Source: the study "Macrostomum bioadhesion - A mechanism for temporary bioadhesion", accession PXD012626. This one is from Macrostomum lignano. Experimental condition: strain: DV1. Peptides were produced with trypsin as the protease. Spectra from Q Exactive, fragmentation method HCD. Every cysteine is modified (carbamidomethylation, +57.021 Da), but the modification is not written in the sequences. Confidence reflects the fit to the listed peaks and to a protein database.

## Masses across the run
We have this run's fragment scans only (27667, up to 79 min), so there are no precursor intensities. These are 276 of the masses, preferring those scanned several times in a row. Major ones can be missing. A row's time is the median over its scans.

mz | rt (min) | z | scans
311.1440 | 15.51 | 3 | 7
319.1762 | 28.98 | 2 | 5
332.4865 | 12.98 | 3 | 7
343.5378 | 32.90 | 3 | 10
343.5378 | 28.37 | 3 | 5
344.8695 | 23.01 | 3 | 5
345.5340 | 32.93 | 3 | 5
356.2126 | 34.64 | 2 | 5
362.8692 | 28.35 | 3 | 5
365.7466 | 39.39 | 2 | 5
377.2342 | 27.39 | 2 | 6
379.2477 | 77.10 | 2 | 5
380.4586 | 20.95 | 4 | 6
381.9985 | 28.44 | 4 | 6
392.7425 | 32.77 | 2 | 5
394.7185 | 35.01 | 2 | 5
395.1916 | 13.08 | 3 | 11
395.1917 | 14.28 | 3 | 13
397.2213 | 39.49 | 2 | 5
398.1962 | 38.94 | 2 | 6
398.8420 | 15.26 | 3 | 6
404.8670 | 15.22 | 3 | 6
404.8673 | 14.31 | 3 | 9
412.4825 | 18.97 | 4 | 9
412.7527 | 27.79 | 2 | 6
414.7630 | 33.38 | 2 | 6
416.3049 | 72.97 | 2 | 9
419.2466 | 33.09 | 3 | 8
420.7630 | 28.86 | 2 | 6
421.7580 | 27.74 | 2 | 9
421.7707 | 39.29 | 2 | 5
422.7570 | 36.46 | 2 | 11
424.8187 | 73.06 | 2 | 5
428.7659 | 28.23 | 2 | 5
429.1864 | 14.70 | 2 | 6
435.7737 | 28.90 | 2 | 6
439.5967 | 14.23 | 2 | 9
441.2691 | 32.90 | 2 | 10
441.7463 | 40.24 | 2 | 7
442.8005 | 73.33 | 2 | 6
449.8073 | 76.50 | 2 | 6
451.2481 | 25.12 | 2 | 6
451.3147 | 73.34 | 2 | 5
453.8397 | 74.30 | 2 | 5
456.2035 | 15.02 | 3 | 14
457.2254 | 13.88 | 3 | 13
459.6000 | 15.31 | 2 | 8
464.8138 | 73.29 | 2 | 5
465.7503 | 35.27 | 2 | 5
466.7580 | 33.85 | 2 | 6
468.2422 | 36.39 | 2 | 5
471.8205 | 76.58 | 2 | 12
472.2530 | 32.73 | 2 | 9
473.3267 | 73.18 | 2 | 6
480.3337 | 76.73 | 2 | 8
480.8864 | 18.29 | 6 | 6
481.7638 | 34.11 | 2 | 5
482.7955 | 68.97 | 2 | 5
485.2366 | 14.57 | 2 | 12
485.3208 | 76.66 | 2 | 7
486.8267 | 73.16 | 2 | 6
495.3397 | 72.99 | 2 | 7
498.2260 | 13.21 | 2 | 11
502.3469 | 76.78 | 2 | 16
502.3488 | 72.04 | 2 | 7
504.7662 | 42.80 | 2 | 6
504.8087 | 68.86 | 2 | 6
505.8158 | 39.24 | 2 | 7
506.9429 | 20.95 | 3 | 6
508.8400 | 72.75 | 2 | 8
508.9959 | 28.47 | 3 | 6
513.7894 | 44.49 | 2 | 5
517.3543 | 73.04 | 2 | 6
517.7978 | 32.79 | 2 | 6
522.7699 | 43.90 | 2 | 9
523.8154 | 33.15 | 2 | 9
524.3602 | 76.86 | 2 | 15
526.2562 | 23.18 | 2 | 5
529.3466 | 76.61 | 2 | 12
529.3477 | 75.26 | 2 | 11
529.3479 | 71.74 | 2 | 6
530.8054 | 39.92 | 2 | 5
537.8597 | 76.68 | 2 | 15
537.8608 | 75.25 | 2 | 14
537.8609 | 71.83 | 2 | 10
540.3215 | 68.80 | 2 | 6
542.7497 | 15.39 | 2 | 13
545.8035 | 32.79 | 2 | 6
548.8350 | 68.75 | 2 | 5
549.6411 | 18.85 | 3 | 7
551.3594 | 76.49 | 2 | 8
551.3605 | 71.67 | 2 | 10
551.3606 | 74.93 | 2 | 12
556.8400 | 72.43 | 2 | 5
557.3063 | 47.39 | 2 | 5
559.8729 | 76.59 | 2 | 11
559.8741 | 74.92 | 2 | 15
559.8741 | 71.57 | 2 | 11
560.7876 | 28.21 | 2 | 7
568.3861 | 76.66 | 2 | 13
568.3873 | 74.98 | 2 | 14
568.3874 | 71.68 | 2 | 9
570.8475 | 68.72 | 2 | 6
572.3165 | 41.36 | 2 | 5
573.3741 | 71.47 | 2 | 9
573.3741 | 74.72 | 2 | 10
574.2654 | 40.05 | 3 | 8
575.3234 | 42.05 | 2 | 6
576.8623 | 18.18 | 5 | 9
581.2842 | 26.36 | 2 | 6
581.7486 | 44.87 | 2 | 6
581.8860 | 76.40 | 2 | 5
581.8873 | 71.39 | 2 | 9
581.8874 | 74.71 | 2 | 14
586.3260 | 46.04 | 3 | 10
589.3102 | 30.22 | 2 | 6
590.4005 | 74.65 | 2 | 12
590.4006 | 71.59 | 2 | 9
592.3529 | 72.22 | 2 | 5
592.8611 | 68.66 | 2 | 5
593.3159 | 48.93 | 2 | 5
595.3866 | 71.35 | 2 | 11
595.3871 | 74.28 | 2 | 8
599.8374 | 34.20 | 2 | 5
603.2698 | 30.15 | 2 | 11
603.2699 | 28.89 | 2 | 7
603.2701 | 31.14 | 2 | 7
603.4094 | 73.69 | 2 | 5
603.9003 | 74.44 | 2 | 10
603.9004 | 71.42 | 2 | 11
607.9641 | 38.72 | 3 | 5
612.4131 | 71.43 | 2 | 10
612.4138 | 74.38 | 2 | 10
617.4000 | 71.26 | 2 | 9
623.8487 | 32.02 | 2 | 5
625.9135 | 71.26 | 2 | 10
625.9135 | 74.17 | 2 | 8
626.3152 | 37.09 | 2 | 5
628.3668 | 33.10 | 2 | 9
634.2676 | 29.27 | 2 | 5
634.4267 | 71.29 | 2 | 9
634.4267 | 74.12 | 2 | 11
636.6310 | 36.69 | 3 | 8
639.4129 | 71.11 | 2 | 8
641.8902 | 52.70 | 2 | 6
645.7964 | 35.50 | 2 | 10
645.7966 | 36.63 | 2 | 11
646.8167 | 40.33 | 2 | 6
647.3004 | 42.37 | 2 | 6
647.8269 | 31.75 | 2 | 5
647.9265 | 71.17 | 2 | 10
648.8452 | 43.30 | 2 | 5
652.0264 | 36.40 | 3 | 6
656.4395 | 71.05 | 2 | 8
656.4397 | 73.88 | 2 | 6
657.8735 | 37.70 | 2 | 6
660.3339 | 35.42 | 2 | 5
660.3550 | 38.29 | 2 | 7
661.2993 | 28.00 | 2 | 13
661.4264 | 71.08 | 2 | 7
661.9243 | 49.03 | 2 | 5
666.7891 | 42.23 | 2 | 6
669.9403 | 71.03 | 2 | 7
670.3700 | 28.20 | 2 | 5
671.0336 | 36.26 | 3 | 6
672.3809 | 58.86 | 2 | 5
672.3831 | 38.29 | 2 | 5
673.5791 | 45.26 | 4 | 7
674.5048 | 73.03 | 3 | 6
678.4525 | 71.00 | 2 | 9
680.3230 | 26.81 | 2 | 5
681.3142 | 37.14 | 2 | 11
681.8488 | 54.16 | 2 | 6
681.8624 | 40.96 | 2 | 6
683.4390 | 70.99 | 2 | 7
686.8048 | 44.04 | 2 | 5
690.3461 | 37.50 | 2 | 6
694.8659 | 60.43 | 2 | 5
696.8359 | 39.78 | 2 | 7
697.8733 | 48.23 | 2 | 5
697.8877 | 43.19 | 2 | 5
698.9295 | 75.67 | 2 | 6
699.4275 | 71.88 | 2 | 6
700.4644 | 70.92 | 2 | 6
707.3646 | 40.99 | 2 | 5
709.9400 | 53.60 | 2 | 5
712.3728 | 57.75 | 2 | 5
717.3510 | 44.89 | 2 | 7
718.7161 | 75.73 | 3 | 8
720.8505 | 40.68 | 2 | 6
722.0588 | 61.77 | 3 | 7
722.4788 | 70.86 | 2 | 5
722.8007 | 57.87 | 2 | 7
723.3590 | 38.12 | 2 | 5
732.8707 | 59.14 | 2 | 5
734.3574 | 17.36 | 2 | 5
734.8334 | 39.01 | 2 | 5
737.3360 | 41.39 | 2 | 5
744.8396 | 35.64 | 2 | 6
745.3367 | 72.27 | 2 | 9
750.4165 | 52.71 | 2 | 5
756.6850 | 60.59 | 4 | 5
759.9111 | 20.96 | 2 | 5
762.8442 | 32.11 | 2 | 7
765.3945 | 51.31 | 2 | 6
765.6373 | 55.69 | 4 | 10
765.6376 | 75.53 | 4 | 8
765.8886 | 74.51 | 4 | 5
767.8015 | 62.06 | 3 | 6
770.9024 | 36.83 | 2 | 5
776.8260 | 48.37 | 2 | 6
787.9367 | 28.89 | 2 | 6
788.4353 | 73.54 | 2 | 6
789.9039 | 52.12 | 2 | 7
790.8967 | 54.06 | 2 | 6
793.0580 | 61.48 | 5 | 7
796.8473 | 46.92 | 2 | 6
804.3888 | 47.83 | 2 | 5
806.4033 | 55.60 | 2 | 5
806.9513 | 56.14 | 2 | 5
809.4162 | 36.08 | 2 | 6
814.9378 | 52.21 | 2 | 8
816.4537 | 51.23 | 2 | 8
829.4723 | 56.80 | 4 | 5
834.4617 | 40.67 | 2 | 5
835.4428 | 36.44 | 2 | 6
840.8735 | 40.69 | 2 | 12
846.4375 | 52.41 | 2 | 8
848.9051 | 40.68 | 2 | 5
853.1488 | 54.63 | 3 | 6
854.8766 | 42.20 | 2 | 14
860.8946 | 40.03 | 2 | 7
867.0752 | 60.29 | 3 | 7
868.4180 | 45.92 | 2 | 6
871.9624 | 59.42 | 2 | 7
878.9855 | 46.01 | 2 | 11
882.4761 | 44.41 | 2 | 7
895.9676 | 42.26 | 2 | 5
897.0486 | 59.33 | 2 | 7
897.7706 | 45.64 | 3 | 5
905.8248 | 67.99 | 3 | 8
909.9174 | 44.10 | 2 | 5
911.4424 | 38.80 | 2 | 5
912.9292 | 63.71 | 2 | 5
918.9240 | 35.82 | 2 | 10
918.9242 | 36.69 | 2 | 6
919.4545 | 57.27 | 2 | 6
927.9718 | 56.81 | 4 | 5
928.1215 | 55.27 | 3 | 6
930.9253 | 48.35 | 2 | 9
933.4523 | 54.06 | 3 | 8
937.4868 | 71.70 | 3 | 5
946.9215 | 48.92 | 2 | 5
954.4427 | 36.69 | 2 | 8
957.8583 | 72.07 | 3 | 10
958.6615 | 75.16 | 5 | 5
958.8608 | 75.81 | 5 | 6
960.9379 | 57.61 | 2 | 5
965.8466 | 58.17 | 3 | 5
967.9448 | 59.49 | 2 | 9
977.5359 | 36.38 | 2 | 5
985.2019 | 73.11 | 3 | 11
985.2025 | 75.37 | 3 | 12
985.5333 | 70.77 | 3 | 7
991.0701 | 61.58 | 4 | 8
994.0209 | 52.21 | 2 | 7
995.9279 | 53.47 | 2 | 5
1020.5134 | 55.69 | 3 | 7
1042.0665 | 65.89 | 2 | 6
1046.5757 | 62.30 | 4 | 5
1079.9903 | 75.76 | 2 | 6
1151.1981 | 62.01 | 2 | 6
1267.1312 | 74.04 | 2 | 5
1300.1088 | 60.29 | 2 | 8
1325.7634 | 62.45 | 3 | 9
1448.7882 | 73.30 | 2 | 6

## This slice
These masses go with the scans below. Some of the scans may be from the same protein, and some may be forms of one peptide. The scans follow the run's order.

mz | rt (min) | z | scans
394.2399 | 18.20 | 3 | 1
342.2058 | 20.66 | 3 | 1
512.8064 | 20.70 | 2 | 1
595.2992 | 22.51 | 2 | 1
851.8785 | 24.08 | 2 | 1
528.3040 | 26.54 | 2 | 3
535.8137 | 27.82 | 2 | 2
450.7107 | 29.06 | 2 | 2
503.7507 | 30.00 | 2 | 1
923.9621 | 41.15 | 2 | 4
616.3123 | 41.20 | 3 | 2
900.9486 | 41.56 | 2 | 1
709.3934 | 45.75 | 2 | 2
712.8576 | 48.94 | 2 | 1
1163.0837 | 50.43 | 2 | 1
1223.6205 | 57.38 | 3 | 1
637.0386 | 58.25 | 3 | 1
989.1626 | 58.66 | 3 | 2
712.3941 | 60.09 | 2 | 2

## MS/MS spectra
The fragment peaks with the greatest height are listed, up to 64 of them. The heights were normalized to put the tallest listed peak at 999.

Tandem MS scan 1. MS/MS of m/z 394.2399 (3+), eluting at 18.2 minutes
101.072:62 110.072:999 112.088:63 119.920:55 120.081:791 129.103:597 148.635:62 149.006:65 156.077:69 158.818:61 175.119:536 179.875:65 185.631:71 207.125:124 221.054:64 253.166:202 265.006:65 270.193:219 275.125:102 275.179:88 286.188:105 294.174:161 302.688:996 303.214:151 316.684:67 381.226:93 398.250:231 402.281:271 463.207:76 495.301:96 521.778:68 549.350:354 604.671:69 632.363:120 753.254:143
Best hit: LRQPHFVKR
Confidence: 99%
Ions assigned: 101.072 is immonium Q, 110.072 is immonium H, 112.088 is immonium R-17, 120.081 is immonium F, 175.119 is y1, 253.166 is b2-17, 270.193 is b2, 275.179 is y4^2+, 286.188 is y2-17, 303.214 is y2, 316.684 is b5^2+, 381.226 is b3-17, 398.250 is b3, 402.281 is y3, 495.301 is b4, 549.350 is y4, 632.363 is b5

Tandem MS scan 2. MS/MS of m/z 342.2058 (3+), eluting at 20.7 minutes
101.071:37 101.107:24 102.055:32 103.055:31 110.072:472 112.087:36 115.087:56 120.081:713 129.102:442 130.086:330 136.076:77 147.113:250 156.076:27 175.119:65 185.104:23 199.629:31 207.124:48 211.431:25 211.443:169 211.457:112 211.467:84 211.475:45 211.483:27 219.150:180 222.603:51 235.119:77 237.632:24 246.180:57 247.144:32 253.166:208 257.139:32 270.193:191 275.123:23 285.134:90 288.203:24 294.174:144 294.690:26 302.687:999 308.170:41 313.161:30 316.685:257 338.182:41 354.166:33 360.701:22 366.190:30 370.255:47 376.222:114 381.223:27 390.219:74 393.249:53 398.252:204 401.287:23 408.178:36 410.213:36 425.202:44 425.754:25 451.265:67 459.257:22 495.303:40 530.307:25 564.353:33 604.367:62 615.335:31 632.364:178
Against scan 1, this peptide measures about 156.10 Da lighter. Shared peaks include that scan's b2, b3, b4, b5 and b5^2+. Moved by the same mass: that scan's y2 to 147.113 (y1 here), y3 to 246.180 (y2 here), y4 to 393.249 (y3 here).
Best hit: LRQPHFVK
Confidence: 99%
Ions assigned: 101.071 is immonium Q, 101.107 is immonium K, 110.072 is immonium H, 112.087 is immonium R-17, 120.081 is immonium F, 129.102 is y1-18, 130.086 is y1-17, 147.113 is y1, 199.629 is b3^2+, 207.124 is int PH-28, 219.150 is int FV-28, 235.119 is int PH, 246.180 is y2, 247.144 is int FV, 253.166 is b2-17, 257.139 is int HF-28, 270.193 is b2, 285.134 is int HF, 308.170 is b5-17^2+, 316.685 is b5^2+, 370.255 is a3, 376.222 is y3-17, 381.223 is b3-17, 390.219 is b6^2+, 393.249 is y3, 398.252 is b3, 495.303 is b4, 530.307 is y4, 604.367 is a5, 615.335 is b5-17, 632.364 is b5

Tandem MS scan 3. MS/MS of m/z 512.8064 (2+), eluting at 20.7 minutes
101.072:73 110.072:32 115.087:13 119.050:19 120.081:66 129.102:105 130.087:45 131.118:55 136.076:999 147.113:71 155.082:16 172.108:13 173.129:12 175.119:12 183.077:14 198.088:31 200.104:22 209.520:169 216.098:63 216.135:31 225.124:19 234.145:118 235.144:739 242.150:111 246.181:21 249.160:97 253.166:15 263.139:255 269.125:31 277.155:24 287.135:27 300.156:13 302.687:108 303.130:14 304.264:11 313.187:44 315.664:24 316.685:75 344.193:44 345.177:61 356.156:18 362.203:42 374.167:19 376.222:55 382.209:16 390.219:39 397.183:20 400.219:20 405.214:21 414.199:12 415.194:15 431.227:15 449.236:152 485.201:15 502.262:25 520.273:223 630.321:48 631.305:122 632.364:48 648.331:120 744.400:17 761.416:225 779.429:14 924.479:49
The same neutral mass as scan 2, in a different charge state and at about the same time. Shared peaks include scan 2's b5, b5^2+, b6^2+, y1 and y2.
Best hit: LRQPHFVK
Confidence: 85%
Ions assigned: 101.072 is immonium Q, 110.072 is immonium H, 120.081 is immonium F, 129.102 is y1-18, 130.087 is y1-17, 147.113 is y1, 246.181 is y2, 253.166 is b2-17, 316.685 is b5^2+, 376.222 is y3-17, 390.219 is b6^2+, 632.364 is b5, 761.416 is b6-18, 779.429 is b6
Likely co-fragmented peptide: VYLQASQSK, charge 2, m/z 512.28; its peaks: 234.145 is y2, 263.139 is b2, 362.203 is y3, 449.236 is y4, 520.273 is y5, 648.331 is y6, 924.479 is y8

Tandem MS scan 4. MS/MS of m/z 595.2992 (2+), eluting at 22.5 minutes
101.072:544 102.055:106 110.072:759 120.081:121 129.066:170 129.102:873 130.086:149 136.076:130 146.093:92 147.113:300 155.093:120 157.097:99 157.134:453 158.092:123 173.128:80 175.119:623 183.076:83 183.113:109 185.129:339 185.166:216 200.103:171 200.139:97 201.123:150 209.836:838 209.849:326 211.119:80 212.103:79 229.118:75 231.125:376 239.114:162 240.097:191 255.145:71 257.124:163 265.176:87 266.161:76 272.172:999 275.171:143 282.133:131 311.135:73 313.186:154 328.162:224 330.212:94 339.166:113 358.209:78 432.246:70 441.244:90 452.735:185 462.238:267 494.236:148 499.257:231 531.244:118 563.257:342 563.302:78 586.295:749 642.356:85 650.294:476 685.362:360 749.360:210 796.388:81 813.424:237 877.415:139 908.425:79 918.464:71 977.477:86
Best hit: IAQQVSPSGM[+15.9949]R
Confidence: 90%
Ions assigned: 101.072 is immonium Q, 157.134 is a2, 158.092 is y1-17, 175.119 is y1, 185.129 is b2, 282.133 is y5^2+, 313.186 is b3, 328.162 is int AQQ, 441.244 is b4, 494.236 is y9-18^2+, 499.257 is y5-64, 563.257 is y5, 563.302 is p-64^2+, 586.295 is p-18^2+, 650.294 is y6, 685.362 is y7-64, 749.360 is y7, 813.424 is y8-64, 877.415 is y8

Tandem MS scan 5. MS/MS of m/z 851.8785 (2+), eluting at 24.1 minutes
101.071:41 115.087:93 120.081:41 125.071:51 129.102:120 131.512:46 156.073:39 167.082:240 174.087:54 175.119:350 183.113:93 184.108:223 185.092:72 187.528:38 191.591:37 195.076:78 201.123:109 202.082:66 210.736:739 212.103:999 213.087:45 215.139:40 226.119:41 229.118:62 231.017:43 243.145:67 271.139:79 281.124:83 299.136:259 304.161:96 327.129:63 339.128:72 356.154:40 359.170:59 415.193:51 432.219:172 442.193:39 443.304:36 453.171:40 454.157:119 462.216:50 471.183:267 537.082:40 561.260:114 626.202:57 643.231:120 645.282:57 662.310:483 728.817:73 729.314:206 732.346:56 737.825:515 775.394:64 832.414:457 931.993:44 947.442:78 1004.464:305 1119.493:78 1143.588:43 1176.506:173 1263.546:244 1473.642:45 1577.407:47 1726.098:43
Best hit: LDPNSGDGDGITEQER
Confidence: 99%
Ions assigned: 101.071 is immonium Q, 174.087 is int NS-28, 175.119 is y1, 184.108 is int PN-28, 185.092 is int DP-28, 201.123 is a2, 202.082 is int NS, 212.103 is int PN, 213.087 is int DP, 215.139 is int IT, 229.118 is b2, 281.124 is int PNS-18, 299.136 is int PNS, 304.161 is y2, 327.129 is int DPN, 356.154 is int PNSG, 415.193 is y3-17, 432.219 is y3, 471.183 is int PNSGD, 561.260 is y4, 645.282 is y5-17, 662.310 is y5, 728.817 is y14-18^2+, 729.314 is y14-17^2+, 737.825 is y14^2+, 775.394 is y6, 832.414 is y7, 947.442 is y8, 1004.464 is y9, 1119.493 is y10, 1176.506 is y11, 1263.546 is y12

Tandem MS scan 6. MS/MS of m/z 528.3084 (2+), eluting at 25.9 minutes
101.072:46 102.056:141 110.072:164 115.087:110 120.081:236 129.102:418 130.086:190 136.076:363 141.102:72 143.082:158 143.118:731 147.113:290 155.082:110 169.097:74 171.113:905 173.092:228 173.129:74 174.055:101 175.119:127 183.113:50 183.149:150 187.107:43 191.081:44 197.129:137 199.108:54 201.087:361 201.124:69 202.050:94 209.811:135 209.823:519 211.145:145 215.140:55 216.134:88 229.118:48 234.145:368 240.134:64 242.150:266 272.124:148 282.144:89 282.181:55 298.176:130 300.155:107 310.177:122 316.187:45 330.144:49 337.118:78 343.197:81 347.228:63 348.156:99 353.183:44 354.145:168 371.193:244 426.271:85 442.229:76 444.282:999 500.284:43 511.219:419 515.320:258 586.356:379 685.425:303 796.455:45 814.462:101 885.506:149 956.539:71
Best hit: VAAEVAAPLSK
Confidence: 99%
Ions assigned: 102.056 is immonium E, 115.087 is int AA-28, 129.102 is y1-18, 130.086 is y1-17, 141.102 is int AP-28, 143.082 is int AA, 143.118 is a2, 147.113 is y1, 169.097 is int AP, 171.113 is b2, 173.092 is int AE-28, 173.129 is int LS-28, 183.113 is int LS-18, 183.149 is int PL-28, 201.087 is int AE, 201.124 is int LS, 211.145 is int PL, 216.134 is y2-18, 229.118 is int EV, 234.145 is y2, 240.134 is int AAP, 242.150 is b3, 272.124 is int AAE, 282.144 is int AEV-18, 282.181 is int APL, 298.176 is int PLS, 300.155 is int AEV, 343.197 is a4, 347.228 is y3, 353.183 is b4-18, 371.193 is b4, 426.271 is y4-18, 444.282 is y4, 515.320 is y5, 586.356 is y6, 685.425 is y7, 796.455 is y8-18, 814.462 is y8, 885.506 is y9, 956.539 is y10

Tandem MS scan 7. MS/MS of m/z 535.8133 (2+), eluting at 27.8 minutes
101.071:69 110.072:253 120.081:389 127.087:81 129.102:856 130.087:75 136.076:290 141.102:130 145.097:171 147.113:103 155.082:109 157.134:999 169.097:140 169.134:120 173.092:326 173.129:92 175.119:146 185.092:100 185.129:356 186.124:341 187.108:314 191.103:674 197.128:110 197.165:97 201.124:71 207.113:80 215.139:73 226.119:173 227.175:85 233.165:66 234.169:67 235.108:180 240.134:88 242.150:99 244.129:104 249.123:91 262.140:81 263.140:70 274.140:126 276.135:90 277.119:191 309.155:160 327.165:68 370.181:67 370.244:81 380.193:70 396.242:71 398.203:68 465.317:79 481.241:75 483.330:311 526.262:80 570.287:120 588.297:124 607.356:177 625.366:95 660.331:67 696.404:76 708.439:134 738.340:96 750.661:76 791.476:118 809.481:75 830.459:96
Best hit: ALGKLPGATATA
Confidence: 99%
Ions assigned: 157.134 is a2, 173.092 is y2-18, 185.129 is b2, 191.103 is y2, 226.119 is int PGA, 242.150 is b3, 244.129 is y3-18, 262.140 is y3, 274.140 is int TAT, 327.165 is int PGAT, 370.244 is b4, 396.242 is b9-18^2+, 398.203 is int PGATA, 465.317 is b5-18, 483.330 is b5, 570.287 is y7-18, 588.297 is y7, 708.439 is b8, 791.476 is b9-18, 809.481 is b9

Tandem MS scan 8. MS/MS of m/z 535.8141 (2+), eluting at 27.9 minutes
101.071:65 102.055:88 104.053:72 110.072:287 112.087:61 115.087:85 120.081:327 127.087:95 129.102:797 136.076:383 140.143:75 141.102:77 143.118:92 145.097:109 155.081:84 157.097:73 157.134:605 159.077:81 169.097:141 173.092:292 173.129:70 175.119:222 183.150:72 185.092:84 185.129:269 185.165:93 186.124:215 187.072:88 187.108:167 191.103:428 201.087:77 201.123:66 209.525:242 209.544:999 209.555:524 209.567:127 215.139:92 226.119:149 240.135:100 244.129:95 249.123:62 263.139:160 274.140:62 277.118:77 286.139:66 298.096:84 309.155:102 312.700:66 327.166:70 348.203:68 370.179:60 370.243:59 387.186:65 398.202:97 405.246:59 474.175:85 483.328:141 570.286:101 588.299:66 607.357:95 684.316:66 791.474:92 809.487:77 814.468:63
Same precursor as scan 7 and at about the same time. Recurring here: scan 7's b2, b4, b5, b9, y2 and y7.
Best hit: ALGKLPGATATA
Confidence: 90%
Ions assigned: 157.134 is a2, 173.092 is y2-18, 185.129 is b2, 191.103 is y2, 226.119 is int PGA, 244.129 is y3-18, 274.140 is int TAT, 327.166 is int PGAT, 370.243 is b4, 398.202 is int PGATA, 405.246 is b9^2+, 483.328 is b5, 570.286 is y7-18, 588.299 is y7, 791.474 is b9-18, 809.487 is b9

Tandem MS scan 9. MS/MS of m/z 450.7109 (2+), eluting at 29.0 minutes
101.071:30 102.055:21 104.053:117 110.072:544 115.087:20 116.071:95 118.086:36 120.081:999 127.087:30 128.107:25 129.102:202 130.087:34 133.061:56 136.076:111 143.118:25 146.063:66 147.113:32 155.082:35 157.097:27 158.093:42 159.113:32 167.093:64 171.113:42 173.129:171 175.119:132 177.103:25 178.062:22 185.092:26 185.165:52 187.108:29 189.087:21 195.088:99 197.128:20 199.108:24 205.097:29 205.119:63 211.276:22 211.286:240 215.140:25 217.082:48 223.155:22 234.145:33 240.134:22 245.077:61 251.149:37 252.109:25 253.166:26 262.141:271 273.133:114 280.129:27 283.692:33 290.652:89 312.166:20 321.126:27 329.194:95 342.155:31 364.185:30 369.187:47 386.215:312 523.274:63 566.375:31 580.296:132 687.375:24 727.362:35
Best hit: [+42.0106]-MFGHGPGR
Confidence: 99%
Ions assigned: 104.053 is immonium M, 110.072 is immonium H, 120.081 is immonium F, 127.087 is int GP-28, 146.063 is a1, 155.082 is int GP, 158.093 is y1-17, 167.093 is int GH-28, 175.119 is y1, 177.103 is int FG-28, 195.088 is int GH, 205.097 is int FG, 252.109 is int GHG, 262.141 is y5^2+, 290.652 is y6^2+, 312.166 is y3-17, 321.126 is b2, 329.194 is y3, 342.155 is int FGH, 364.185 is y7^2+, 369.187 is y4-17, 386.215 is y4, 523.274 is y5, 580.296 is y6, 727.362 is y7

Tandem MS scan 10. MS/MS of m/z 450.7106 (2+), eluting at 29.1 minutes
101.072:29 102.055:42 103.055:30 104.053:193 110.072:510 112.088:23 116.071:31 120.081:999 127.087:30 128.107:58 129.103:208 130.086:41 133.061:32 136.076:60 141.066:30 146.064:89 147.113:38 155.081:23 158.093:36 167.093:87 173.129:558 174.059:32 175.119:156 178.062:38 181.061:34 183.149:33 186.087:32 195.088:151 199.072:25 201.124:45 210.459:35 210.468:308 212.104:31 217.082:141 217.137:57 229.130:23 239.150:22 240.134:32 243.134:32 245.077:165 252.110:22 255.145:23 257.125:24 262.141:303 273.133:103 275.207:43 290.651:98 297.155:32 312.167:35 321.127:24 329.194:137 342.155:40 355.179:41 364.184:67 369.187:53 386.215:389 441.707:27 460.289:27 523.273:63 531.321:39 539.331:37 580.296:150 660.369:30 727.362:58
Same precursor as scan 9 and at about the same time. Recurring here: that scan's y3, y4, y5, y5^2+, y6, y6^2+, y7 and y7^2+.
Best hit: [+42.0106]-MFGHGPGR
Confidence: 99%
Ions assigned: 104.053 is immonium M, 110.072 is immonium H, 112.088 is immonium R-17, 120.081 is immonium F, 127.087 is int GP-28, 146.064 is a1, 155.081 is int GP, 158.093 is y1-17, 167.093 is int GH-28, 174.059 is b1, 175.119 is y1, 195.088 is int GH, 212.104 is int GPG, 252.110 is int GHG, 262.141 is y5^2+, 290.651 is y6^2+, 312.167 is y3-17, 321.127 is b2, 329.194 is y3, 342.155 is int FGH, 364.184 is y7^2+, 369.187 is y4-17, 386.215 is y4, 441.707 is p-18^2+, 523.273 is y5, 580.296 is y6, 727.362 is y7

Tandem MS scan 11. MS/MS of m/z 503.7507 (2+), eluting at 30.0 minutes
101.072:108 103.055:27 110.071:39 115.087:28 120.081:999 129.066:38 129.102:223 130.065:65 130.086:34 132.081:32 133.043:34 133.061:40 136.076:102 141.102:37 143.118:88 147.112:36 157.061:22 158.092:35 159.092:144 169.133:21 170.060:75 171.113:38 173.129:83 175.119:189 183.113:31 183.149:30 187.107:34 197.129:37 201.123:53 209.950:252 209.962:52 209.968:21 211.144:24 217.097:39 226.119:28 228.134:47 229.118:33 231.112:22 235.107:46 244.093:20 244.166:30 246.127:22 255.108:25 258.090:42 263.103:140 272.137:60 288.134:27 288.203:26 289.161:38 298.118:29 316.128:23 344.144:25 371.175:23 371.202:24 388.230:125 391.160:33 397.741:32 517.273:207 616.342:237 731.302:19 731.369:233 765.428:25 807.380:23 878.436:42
Best hit: GAFDVEVNR
Confidence: 99%
Ions assigned: 101.072 is a2, 120.081 is immonium F, 129.066 is b2, 158.092 is y1-17, 175.119 is y1, 201.123 is int VE-28, 229.118 is int VE, 235.107 is int FD-28, 263.103 is int FD, 272.137 is y2-17, 289.161 is y2, 344.144 is int DVE, 371.202 is y3-17, 388.230 is y3, 391.160 is b4, 517.273 is y4, 616.342 is y5, 731.369 is y6, 878.436 is y7

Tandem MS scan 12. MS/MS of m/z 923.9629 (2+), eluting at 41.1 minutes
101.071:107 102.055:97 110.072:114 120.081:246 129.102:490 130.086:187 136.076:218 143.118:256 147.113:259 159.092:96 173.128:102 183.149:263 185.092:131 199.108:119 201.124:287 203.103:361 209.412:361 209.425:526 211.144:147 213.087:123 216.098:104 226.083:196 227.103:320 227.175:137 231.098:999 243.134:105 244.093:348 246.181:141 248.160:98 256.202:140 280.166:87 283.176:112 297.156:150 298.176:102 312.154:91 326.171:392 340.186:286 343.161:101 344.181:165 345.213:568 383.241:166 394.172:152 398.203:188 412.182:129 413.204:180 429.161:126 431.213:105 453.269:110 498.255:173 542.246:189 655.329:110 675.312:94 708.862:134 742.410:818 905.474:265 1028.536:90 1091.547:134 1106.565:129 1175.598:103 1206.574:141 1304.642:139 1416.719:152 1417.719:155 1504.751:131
Best hit: TEISPIDWYPGKDPTK
Confidence: 99%
Ions assigned: 102.055 is immonium E, 129.102 is y1-18, 130.086 is y1-17, 136.076 is immonium Y, 147.113 is y1, 159.092 is immonium W, 173.128 is int IS-28, 183.149 is int PI-28, 185.092 is int SP, 199.108 is int PT, 201.124 is int IS, 203.103 is a2, 211.144 is int PI, 213.087 is b2-18, 231.098 is b2, 243.134 is int EI, 248.160 is y2, 280.166 is int ISP-18, 283.176 is int PGK, 298.176 is int ISP, 326.171 is b3-18, 344.181 is b3, 345.213 is y3, 398.203 is int PGKD, 413.204 is b4-18, 431.213 is b4, 675.312 is int PIDWY, 708.862 is y12^2+, 742.410 is y7, 905.474 is y8, 1091.547 is y9, 1206.574 is y10, 1416.719 is y12, 1417.719 is y12 M+1

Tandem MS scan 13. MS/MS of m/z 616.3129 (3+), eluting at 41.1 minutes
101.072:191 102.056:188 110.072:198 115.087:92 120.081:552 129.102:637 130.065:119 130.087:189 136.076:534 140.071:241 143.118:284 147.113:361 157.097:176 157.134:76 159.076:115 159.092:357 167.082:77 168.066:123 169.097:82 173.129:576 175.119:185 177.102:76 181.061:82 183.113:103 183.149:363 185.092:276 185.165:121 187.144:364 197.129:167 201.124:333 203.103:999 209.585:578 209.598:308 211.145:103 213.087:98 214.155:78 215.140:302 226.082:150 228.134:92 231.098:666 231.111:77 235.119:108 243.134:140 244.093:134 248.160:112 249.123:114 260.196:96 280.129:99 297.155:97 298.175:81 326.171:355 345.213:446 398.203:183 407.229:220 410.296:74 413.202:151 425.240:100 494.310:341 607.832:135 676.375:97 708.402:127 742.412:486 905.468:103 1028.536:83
The same neutral mass as scan 12, in a different charge state and at about the same time. Recurring here: that scan's b2, y1, y2, y3, y7 and y8.
Best hit: TEISPIDWYPGKDPTK
Confidence: 90%
Ions assigned: 102.056 is immonium E, 129.102 is y1-18, 130.087 is y1-17, 136.076 is immonium Y, 147.113 is y1, 159.092 is immonium W, 203.103 is a2, 213.087 is b2-18, 231.098 is b2, 248.160 is y2, 298.175 is int ISP, 326.171 is b3-18, 345.213 is y3, 398.203 is int PGKD, 413.202 is b4-18, 742.412 is y7, 905.468 is y8

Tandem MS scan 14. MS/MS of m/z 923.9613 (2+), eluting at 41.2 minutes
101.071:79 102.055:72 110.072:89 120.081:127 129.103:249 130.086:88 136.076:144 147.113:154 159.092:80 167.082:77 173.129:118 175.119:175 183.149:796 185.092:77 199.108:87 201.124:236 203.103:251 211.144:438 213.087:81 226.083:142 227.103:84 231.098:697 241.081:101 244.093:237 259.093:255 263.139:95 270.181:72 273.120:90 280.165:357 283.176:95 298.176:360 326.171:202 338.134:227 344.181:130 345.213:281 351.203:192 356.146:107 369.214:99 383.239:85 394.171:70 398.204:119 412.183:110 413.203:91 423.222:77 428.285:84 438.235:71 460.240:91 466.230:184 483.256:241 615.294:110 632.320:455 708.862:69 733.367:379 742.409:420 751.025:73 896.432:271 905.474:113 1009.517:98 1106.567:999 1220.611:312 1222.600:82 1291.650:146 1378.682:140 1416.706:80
The same precursor as scan 12 and at about the same time. The peaks in common include scan 12's b2, b3, y1, y3, y7, y8, y12 and y12^2+.
Best hit: TEISPIDWYPGKDPTK
Confidence: 95%
Ions assigned: 102.055 is immonium E, 129.103 is y1-18, 130.086 is y1-17, 136.076 is immonium Y, 147.113 is y1, 159.092 is immonium W, 203.103 is a2, 213.087 is b2-18, 231.098 is b2, 280.165 is int ISP-18, 283.176 is int PGK, 298.176 is int ISP, 326.171 is b3-18, 344.181 is b3, 345.213 is y3, 398.204 is int PGKD, 413.203 is b4-18, 460.240 is y4, 708.862 is y12^2+, 742.409 is y7, 905.474 is y8, 1416.706 is y12
Likely co-fragmented peptide: EEPLSANPLYTPSCLR, charge 2, m/z 923.95; its peaks: 175.119 is y1, 259.093 is b2, 356.146 is b3, 632.320 is y5, 733.367 is y6, 896.432 is y7, 1009.517 is y8, 1106.567 is y9, 1220.611 is y10, 1291.650 is y11, 1378.682 is y12

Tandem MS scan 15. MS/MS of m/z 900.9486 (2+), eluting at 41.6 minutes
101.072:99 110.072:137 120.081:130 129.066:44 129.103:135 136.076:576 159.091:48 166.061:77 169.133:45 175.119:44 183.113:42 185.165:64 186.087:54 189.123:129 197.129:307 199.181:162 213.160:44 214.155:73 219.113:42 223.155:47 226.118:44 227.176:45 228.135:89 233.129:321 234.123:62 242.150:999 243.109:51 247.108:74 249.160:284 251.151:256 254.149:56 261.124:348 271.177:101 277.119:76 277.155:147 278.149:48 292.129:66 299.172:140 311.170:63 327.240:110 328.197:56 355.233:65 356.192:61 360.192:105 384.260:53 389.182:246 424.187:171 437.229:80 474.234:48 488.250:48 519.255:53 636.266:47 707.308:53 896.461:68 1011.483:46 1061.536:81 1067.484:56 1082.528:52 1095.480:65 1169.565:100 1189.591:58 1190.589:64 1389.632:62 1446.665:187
Best hit: GALIGGYSADRQPYYIG
Confidence: 99%
Ions assigned: 101.072 is a2, 129.066 is b2, 136.076 is immonium Y, 189.123 is y2, 214.155 is a3, 228.135 is int IGG, 242.150 is b3, 327.240 is a4, 355.233 is b4, 389.182 is int QPY, 424.187 is int PYY, 896.461 is y7, 1011.483 is y8, 1061.536 is b11, 1082.528 is y9, 1169.565 is y10, 1189.591 is b12, 1190.589 is b12 M+1, 1389.632 is y12, 1446.665 is y13

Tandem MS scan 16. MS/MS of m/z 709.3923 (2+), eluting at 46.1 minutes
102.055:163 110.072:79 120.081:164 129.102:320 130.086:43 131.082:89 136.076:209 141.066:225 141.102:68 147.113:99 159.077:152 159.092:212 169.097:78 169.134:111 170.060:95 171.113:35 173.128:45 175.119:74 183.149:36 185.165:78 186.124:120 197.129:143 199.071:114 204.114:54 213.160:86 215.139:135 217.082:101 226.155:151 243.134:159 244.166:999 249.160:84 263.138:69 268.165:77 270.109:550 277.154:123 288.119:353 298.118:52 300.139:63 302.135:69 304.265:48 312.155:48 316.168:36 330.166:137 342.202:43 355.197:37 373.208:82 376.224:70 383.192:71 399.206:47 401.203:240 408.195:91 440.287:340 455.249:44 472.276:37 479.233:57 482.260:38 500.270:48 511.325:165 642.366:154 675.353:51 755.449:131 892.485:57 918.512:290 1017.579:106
Best hit: ASELVYIMAPVPK
Confidence: 99%
Ions assigned: 102.055 is immonium E, 129.102 is y1-18, 130.086 is y1-17, 131.082 is a2, 136.076 is immonium Y, 141.066 is b2-18, 141.102 is int AP-28, 147.113 is y1, 159.077 is b2, 169.097 is int AP, 169.134 is int PV-28, 185.165 is int LV-28, 197.129 is int PV, 199.071 is int SE-18, 213.160 is int LV, 215.139 is int EL-28, 217.082 is int SE, 226.155 is y2-18, 243.134 is int EL, 244.166 is y2, 249.160 is int YI-28, 263.138 is int VY, 268.165 is int APV, 270.109 is b3-18, 277.154 is int YI, 288.119 is b3, 300.139 is int MAP, 312.155 is int SEL-18, 316.168 is int IMA, 330.166 is int SEL, 342.202 is int ELV, 373.208 is a4, 376.224 is int LVY, 383.192 is b4-18, 399.206 is int MAPV, 401.203 is b4, 408.195 is int YIM, 440.287 is y4, 472.276 is a5, 479.233 is int YIMA, 482.260 is b5-18, 500.270 is b5, 511.325 is y5, 642.366 is y6, 755.449 is y7, 918.512 is y8, 1017.579 is y9

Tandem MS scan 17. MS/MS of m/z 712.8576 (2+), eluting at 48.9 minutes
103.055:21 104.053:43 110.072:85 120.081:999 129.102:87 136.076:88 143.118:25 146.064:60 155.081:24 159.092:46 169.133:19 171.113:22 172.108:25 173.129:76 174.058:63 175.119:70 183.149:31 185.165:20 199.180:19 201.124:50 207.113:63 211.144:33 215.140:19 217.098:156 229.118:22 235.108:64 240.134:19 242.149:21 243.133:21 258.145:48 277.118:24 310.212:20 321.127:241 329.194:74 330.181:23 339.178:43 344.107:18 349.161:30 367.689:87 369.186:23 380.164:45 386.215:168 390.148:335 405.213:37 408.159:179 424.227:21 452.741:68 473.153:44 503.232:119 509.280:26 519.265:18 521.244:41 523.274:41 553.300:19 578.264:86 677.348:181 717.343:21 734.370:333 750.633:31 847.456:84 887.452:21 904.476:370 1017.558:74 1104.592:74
Best hit: [+42.0106]-MFSLGLGPGHGPGR
Confidence: 99%
Ions assigned: 104.053 is immonium M, 110.072 is immonium H, 120.081 is immonium F, 143.118 is int LG-28, 146.064 is a1, 155.081 is int GP, 171.113 is int LG, 173.129 is int SL-28, 174.058 is b1, 175.119 is y1, 201.124 is int SL, 207.113 is int FS-28, 217.098 is int FS-18, 235.108 is int FS, 240.134 is int SLG-18, 258.145 is int SLG, 321.127 is b2, 329.194 is y3, 339.178 is y7^2+, 349.161 is int GPGH, 367.689 is y8^2+, 369.186 is y4-17, 380.164 is a3, 386.215 is y4, 390.148 is b3-18, 405.213 is int FSLG, 408.159 is b3, 424.227 is y9^2+, 452.741 is y10^2+, 503.232 is b4-18, 509.280 is y11^2+, 521.244 is b4, 523.274 is y5, 578.264 is b5, 677.348 is y7, 717.343 is y8-17, 734.370 is y8, 847.456 is y9, 887.452 is y10-17, 904.476 is y10, 1017.558 is y11, 1104.592 is y12

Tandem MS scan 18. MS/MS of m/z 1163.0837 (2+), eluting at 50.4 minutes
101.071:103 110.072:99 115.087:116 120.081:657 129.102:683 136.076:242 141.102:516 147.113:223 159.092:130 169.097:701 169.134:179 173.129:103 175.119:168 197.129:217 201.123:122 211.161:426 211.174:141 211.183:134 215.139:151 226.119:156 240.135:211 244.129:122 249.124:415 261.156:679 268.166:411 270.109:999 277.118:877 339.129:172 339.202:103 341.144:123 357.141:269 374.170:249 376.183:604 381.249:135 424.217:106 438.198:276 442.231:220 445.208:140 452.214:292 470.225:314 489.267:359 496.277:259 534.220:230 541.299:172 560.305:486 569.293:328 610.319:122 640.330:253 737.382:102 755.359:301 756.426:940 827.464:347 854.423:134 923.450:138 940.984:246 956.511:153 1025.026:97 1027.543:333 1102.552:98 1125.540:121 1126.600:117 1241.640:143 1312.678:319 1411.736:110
Best hit: FEPAPGDSLVADVAEAPVAIDNK
Confidence: 99%
Ions assigned: 120.081 is immonium F, 129.102 is y1-18, 141.102 is int PA-28, 147.113 is y1, 169.097 is int PA, 169.134 is int PV-28, 173.129 is int SL-28, 197.129 is int PV, 201.123 is int SL, 226.119 is int APG, 244.129 is y2-17, 249.124 is a2, 261.156 is y2, 268.166 is int APV, 270.109 is int PGD, 277.118 is b2, 339.202 is int APVA, 341.144 is int APGD, 357.141 is int PGDS, 374.170 is b3, 376.183 is y3, 381.249 is int PVAI, 438.198 is int PAPGD, 445.208 is b4, 470.225 is int PGDSL, 489.267 is y4, 496.277 is int PVAID, 560.305 is y5, 569.293 is int PGDSLV, 610.319 is int PVAIDN, 756.426 is y7, 827.464 is y8, 940.984 is y19^2+, 956.511 is y9, 1025.026 is y21^2+, 1027.543 is y10, 1241.640 is y12, 1312.678 is y13, 1411.736 is y14

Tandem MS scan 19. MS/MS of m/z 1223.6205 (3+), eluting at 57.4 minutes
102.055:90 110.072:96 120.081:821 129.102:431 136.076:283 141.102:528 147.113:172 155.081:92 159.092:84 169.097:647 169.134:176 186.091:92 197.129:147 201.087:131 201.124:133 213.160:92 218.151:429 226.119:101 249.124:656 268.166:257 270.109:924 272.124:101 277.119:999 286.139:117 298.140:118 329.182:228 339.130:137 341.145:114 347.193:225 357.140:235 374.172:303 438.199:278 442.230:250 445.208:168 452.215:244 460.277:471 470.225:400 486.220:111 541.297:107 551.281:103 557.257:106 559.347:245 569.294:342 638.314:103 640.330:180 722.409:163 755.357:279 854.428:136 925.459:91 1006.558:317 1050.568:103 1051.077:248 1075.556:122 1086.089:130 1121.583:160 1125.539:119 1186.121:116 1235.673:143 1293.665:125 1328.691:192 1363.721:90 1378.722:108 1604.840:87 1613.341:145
Relative to scan 18, this peptide measures about 1343.69 Da heavier. Recurring here: that scan's b2, b3, b4 and y1.
Best hit: FEPAPGDSLVADVAEAPVAIDNKQLDGNLYVLEAK
Confidence: 90%
Ions assigned: 102.055 is immonium E, 120.081 is immonium F, 129.102 is y1-18, 136.076 is immonium Y, 141.102 is int PA-28, 147.113 is y1, 155.081 is int PG, 169.097 is int PA, 169.134 is int PV-28, 197.129 is int PV, 201.087 is int AE, 201.124 is y2-17, 213.160 is int LV, 218.151 is y2, 226.119 is int APG, 249.124 is a2, 268.166 is int APV, 270.109 is int PGD, 272.124 is int AEA, 277.119 is b2, 286.139 is int VAD, 298.140 is int EPA, 329.182 is y3-18, 341.145 is int APGD, 347.193 is y3, 357.140 is int PGDS, 374.172 is b3, 438.199 is int PAPGD, 445.208 is b4, 460.277 is y4, 470.225 is int PGDSL, 559.347 is y5, 569.294 is int PGDSLV, 722.409 is y6, 1006.558 is y9, 1050.568 is y19^2+, 1051.077 is y19^2+ M+1, 1086.089 is y20^2+, 1121.583 is y10, 1186.121 is y22^2+, 1235.673 is y23^2+, 1328.691 is y25^2+

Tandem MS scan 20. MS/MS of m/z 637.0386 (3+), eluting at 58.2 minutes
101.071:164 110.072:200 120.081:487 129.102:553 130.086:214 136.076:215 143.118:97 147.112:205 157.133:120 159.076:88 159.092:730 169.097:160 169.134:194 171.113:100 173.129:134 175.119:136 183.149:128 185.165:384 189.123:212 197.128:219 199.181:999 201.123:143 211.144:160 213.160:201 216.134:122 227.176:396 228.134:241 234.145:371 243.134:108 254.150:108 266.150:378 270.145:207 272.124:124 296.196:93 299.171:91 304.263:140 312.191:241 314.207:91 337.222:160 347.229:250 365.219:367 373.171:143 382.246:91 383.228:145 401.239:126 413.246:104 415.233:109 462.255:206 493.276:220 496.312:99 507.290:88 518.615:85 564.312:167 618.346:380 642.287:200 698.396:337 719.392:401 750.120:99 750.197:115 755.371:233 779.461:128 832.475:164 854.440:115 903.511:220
Best hit: LLSSLPPAVQALTGVDLSK
Confidence: 99%
Ions assigned: 101.071 is immonium Q, 129.102 is y1-18, 130.086 is y1-17, 147.112 is y1, 199.181 is a2, 216.134 is y2-18, 227.176 is b2, 234.145 is y2, 266.150 is int PPA, 272.124 is int GVD, 296.196 is b3-18, 299.171 is int AVQ, 314.207 is b3, 347.229 is y3, 365.219 is int PPAV, 373.171 is int TGVD, 383.228 is b4-18, 401.239 is b4, 462.255 is y4, 493.276 is int PPAVQ, 496.312 is b5-18, 507.290 is y10-18^2+, 564.312 is int PPAVQA, 618.346 is y6, 698.396 is y14^2+, 719.392 is y7, 779.461 is b8, 832.475 is y8, 903.511 is y9

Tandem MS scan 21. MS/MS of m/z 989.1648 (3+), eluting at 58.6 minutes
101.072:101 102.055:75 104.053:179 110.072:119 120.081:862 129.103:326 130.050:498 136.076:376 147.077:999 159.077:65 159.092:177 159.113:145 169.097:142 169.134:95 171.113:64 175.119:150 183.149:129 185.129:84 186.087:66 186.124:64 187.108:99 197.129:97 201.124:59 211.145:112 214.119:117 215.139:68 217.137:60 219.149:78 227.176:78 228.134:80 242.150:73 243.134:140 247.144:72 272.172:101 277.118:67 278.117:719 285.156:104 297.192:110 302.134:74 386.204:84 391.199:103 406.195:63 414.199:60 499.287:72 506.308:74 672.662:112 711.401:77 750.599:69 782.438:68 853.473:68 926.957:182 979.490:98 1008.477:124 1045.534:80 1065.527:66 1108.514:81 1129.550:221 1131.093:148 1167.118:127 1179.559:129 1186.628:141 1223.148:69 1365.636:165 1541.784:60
Best hit: SVDPAKLAAADKDGDGNLNYLEFVALMQ
Confidence: 90%
Ions assigned: 101.072 is immonium Q, 102.055 is immonium E, 104.053 is immonium M, 120.081 is immonium F, 130.050 is y1-17, 136.076 is immonium Y, 147.077 is y1, 159.113 is a2, 169.097 is b2-18, 171.113 is int VA, 185.129 is int LA, 187.108 is b2, 214.119 is int AAA, 215.139 is int LE-28, 219.149 is int FV-28, 228.134 is int NL, 243.134 is int LE, 247.144 is int FV, 277.118 is int EF, 278.117 is y2, 285.156 is int GNL, 297.192 is int PAK, 302.134 is b3, 386.204 is int AADK, 391.199 is y3, 406.195 is int YLE, 711.401 is b7, 782.438 is b8, 853.473 is b9, 926.957 is b19^2+, 1008.477 is b20^2+, 1129.550 is b22^2+

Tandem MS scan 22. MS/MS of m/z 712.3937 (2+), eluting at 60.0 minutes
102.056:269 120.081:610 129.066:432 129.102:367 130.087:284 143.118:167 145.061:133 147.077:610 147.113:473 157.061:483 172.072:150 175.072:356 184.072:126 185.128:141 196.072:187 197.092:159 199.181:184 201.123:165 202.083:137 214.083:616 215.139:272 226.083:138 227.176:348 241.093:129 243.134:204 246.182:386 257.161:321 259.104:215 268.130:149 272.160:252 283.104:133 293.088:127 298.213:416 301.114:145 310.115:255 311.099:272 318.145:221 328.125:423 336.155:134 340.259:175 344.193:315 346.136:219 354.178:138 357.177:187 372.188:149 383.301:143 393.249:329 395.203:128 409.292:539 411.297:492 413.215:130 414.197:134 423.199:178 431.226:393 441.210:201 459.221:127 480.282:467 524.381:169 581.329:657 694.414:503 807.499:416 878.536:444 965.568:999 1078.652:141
Best hit: SSGGGLSALLTSFVK
Confidence: 99%
Ions assigned: 120.081 is immonium F, 129.102 is y1-18, 130.087 is y1-17, 145.061 is int SG, 147.077 is a2, 147.113 is y1, 157.061 is b2-18, 172.072 is int GGG, 175.072 is b2, 184.072 is int SGG-18, 185.128 is int AL, 199.181 is int LL-28, 201.123 is int LS, 202.083 is int SGG, 214.083 is b3-18, 215.139 is int LT, 227.176 is int LL, 246.182 is y2, 259.104 is int SGGG, 272.160 is int LSA, 298.213 is int ALL, 318.145 is int TSF-18, 328.125 is b5-18, 336.155 is int TSF, 346.136 is b5, 393.249 is y3, 431.226 is a6, 441.210 is b6-18, 459.221 is b6, 480.282 is y4, 581.329 is y5, 694.414 is y6, 807.499 is y7, 878.536 is y8, 965.568 is y9, 1078.652 is y10

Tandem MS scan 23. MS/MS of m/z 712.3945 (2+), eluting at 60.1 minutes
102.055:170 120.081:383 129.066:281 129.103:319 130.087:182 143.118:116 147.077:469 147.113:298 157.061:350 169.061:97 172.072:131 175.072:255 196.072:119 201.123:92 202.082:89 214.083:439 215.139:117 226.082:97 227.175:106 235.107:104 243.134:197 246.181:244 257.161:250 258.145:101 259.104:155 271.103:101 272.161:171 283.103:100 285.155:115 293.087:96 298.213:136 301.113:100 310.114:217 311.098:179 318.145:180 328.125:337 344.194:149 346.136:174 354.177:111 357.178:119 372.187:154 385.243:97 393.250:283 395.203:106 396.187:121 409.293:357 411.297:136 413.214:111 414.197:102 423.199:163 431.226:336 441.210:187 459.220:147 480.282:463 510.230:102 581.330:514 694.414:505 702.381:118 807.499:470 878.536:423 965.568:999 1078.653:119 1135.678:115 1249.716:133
The same precursor as scan 22 and at about the same time. The peaks in common include that scan's y3, y4, y5, y6, y7, y8, y9 and y10.
Best hit: SSGGGLSALLTSFVK
Confidence: 99%
Ions assigned: 120.081 is immonium F, 129.103 is y1-18, 130.087 is y1-17, 147.077 is a2, 147.113 is y1, 157.061 is b2-18, 172.072 is int GGG, 175.072 is b2, 201.123 is int LS, 202.082 is int SGG, 214.083 is b3-18, 215.139 is int LT, 227.175 is int LL, 235.107 is int SF, 246.181 is y2, 258.145 is int GLS, 259.104 is int SGGG, 271.103 is b4-18, 272.161 is int LSA, 285.155 is int GGGL, 298.213 is int ALL, 328.125 is b5-18, 346.136 is b5, 385.243 is int LSAL, 393.250 is y3, 431.226 is a6, 441.210 is b6-18, 459.220 is b6, 480.282 is y4, 581.330 is y5, 694.414 is y6, 807.499 is y7, 878.536 is y8, 965.568 is y9, 1078.653 is y10, 1135.678 is y11, 1249.716 is y13

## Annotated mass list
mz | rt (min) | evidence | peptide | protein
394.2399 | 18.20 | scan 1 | LRQPHFVKR | Uncharacterized protein (A0A267GGF7)
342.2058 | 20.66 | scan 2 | LRQPHFVK | Uncharacterized protein (A0A267GGF7)
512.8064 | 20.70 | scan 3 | LRQPHFVK | Uncharacterized protein (A0A267GGF7)
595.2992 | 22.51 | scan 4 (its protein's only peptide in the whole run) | IAQQVSPSGM[+15.9949]R | Uncharacterized protein (A0A267GBR5) (rests on one peptide)
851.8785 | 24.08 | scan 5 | LDPNSGDGDGITEQER | Uncharacterized protein (A0A267GGF7)
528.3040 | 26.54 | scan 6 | VAAEVAAPLSK | Uncharacterized protein (A0A267E271)
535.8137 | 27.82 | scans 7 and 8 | ALGKLPGATATA | Uncharacterized protein (A0A267E271)
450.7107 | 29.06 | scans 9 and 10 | [+42.0106]-MFGHGPGR | a variant or close relative of Uncharacterized protein (A0A267G073)
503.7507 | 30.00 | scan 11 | GAFDVEVNR | Uncharacterized protein (A0A267E271)
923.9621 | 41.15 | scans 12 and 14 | TEISPIDWYPGKDPTK | Uncharacterized protein (A0A267GGF7)
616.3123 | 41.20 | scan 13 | TEISPIDWYPGKDPTK | Uncharacterized protein (A0A267GGF7)
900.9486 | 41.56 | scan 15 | GALIGGYSADRQPYYIG | Uncharacterized protein (A0A267G073)
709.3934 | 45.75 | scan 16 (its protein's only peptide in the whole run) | ASELVYIMAPVPK | DUF2040 domain-containing protein (A0A1I8I179) (rests on one peptide)
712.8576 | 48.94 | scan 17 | [+42.0106]-MFSLGLGPGHGPGR | Uncharacterized protein (A0A267G073)
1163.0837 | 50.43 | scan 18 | FEPAPGDSLVADVAEAPVAIDNK | Glucosidase II subunit alpha (A0A267EXN0)
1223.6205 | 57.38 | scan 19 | FEPAPGDSLVADVAEAPVAIDNKQLDGNLYVLEAK | Glucosidase II subunit alpha (A0A267EXN0)
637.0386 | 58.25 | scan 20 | LLSSLPPAVQALTGVDLSK | Uncharacterized protein (A0A267E271)
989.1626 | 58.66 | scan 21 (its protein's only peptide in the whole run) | SVDPAKLAAADKDGDGNLNYLEFVALMQ | EF-hand domain-containing protein (A0A267EEY6) (rests on one peptide)
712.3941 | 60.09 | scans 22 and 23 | SSGGGLSALLTSFVK | Glucosidase II subunit alpha (A0A267EXN0)

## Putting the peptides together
- Scans 1, 2, 3, 5, 12, 13 and 14: 4 peptides of Uncharacterized protein (BOX15_Mlig010269g1, A0A267GGF7). These scans cover residues 9-24, 61-69 and 151-166 of its 259 residues.
- Scans 6, 7, 8, 11 and 20: 4 peptides of Uncharacterized protein (BOX15_Mlig021811g1, A0A267E271). These scans cover residues 224-232, 367-377 and 396-426 of its 426 residues.
- Scans 9, 10, 15 and 17: 3 peptides of Uncharacterized protein (BOX15_Mlig007819g1, A0A267G073) or of its close relatives.
- Scans 18, 19, 22 and 23: 3 peptides of Glucosidase II subunit alpha (BOX15_Mlig006154g1, A0A267EXN0). These scans cover residues 113-147 and 310-324 of its 929 residues.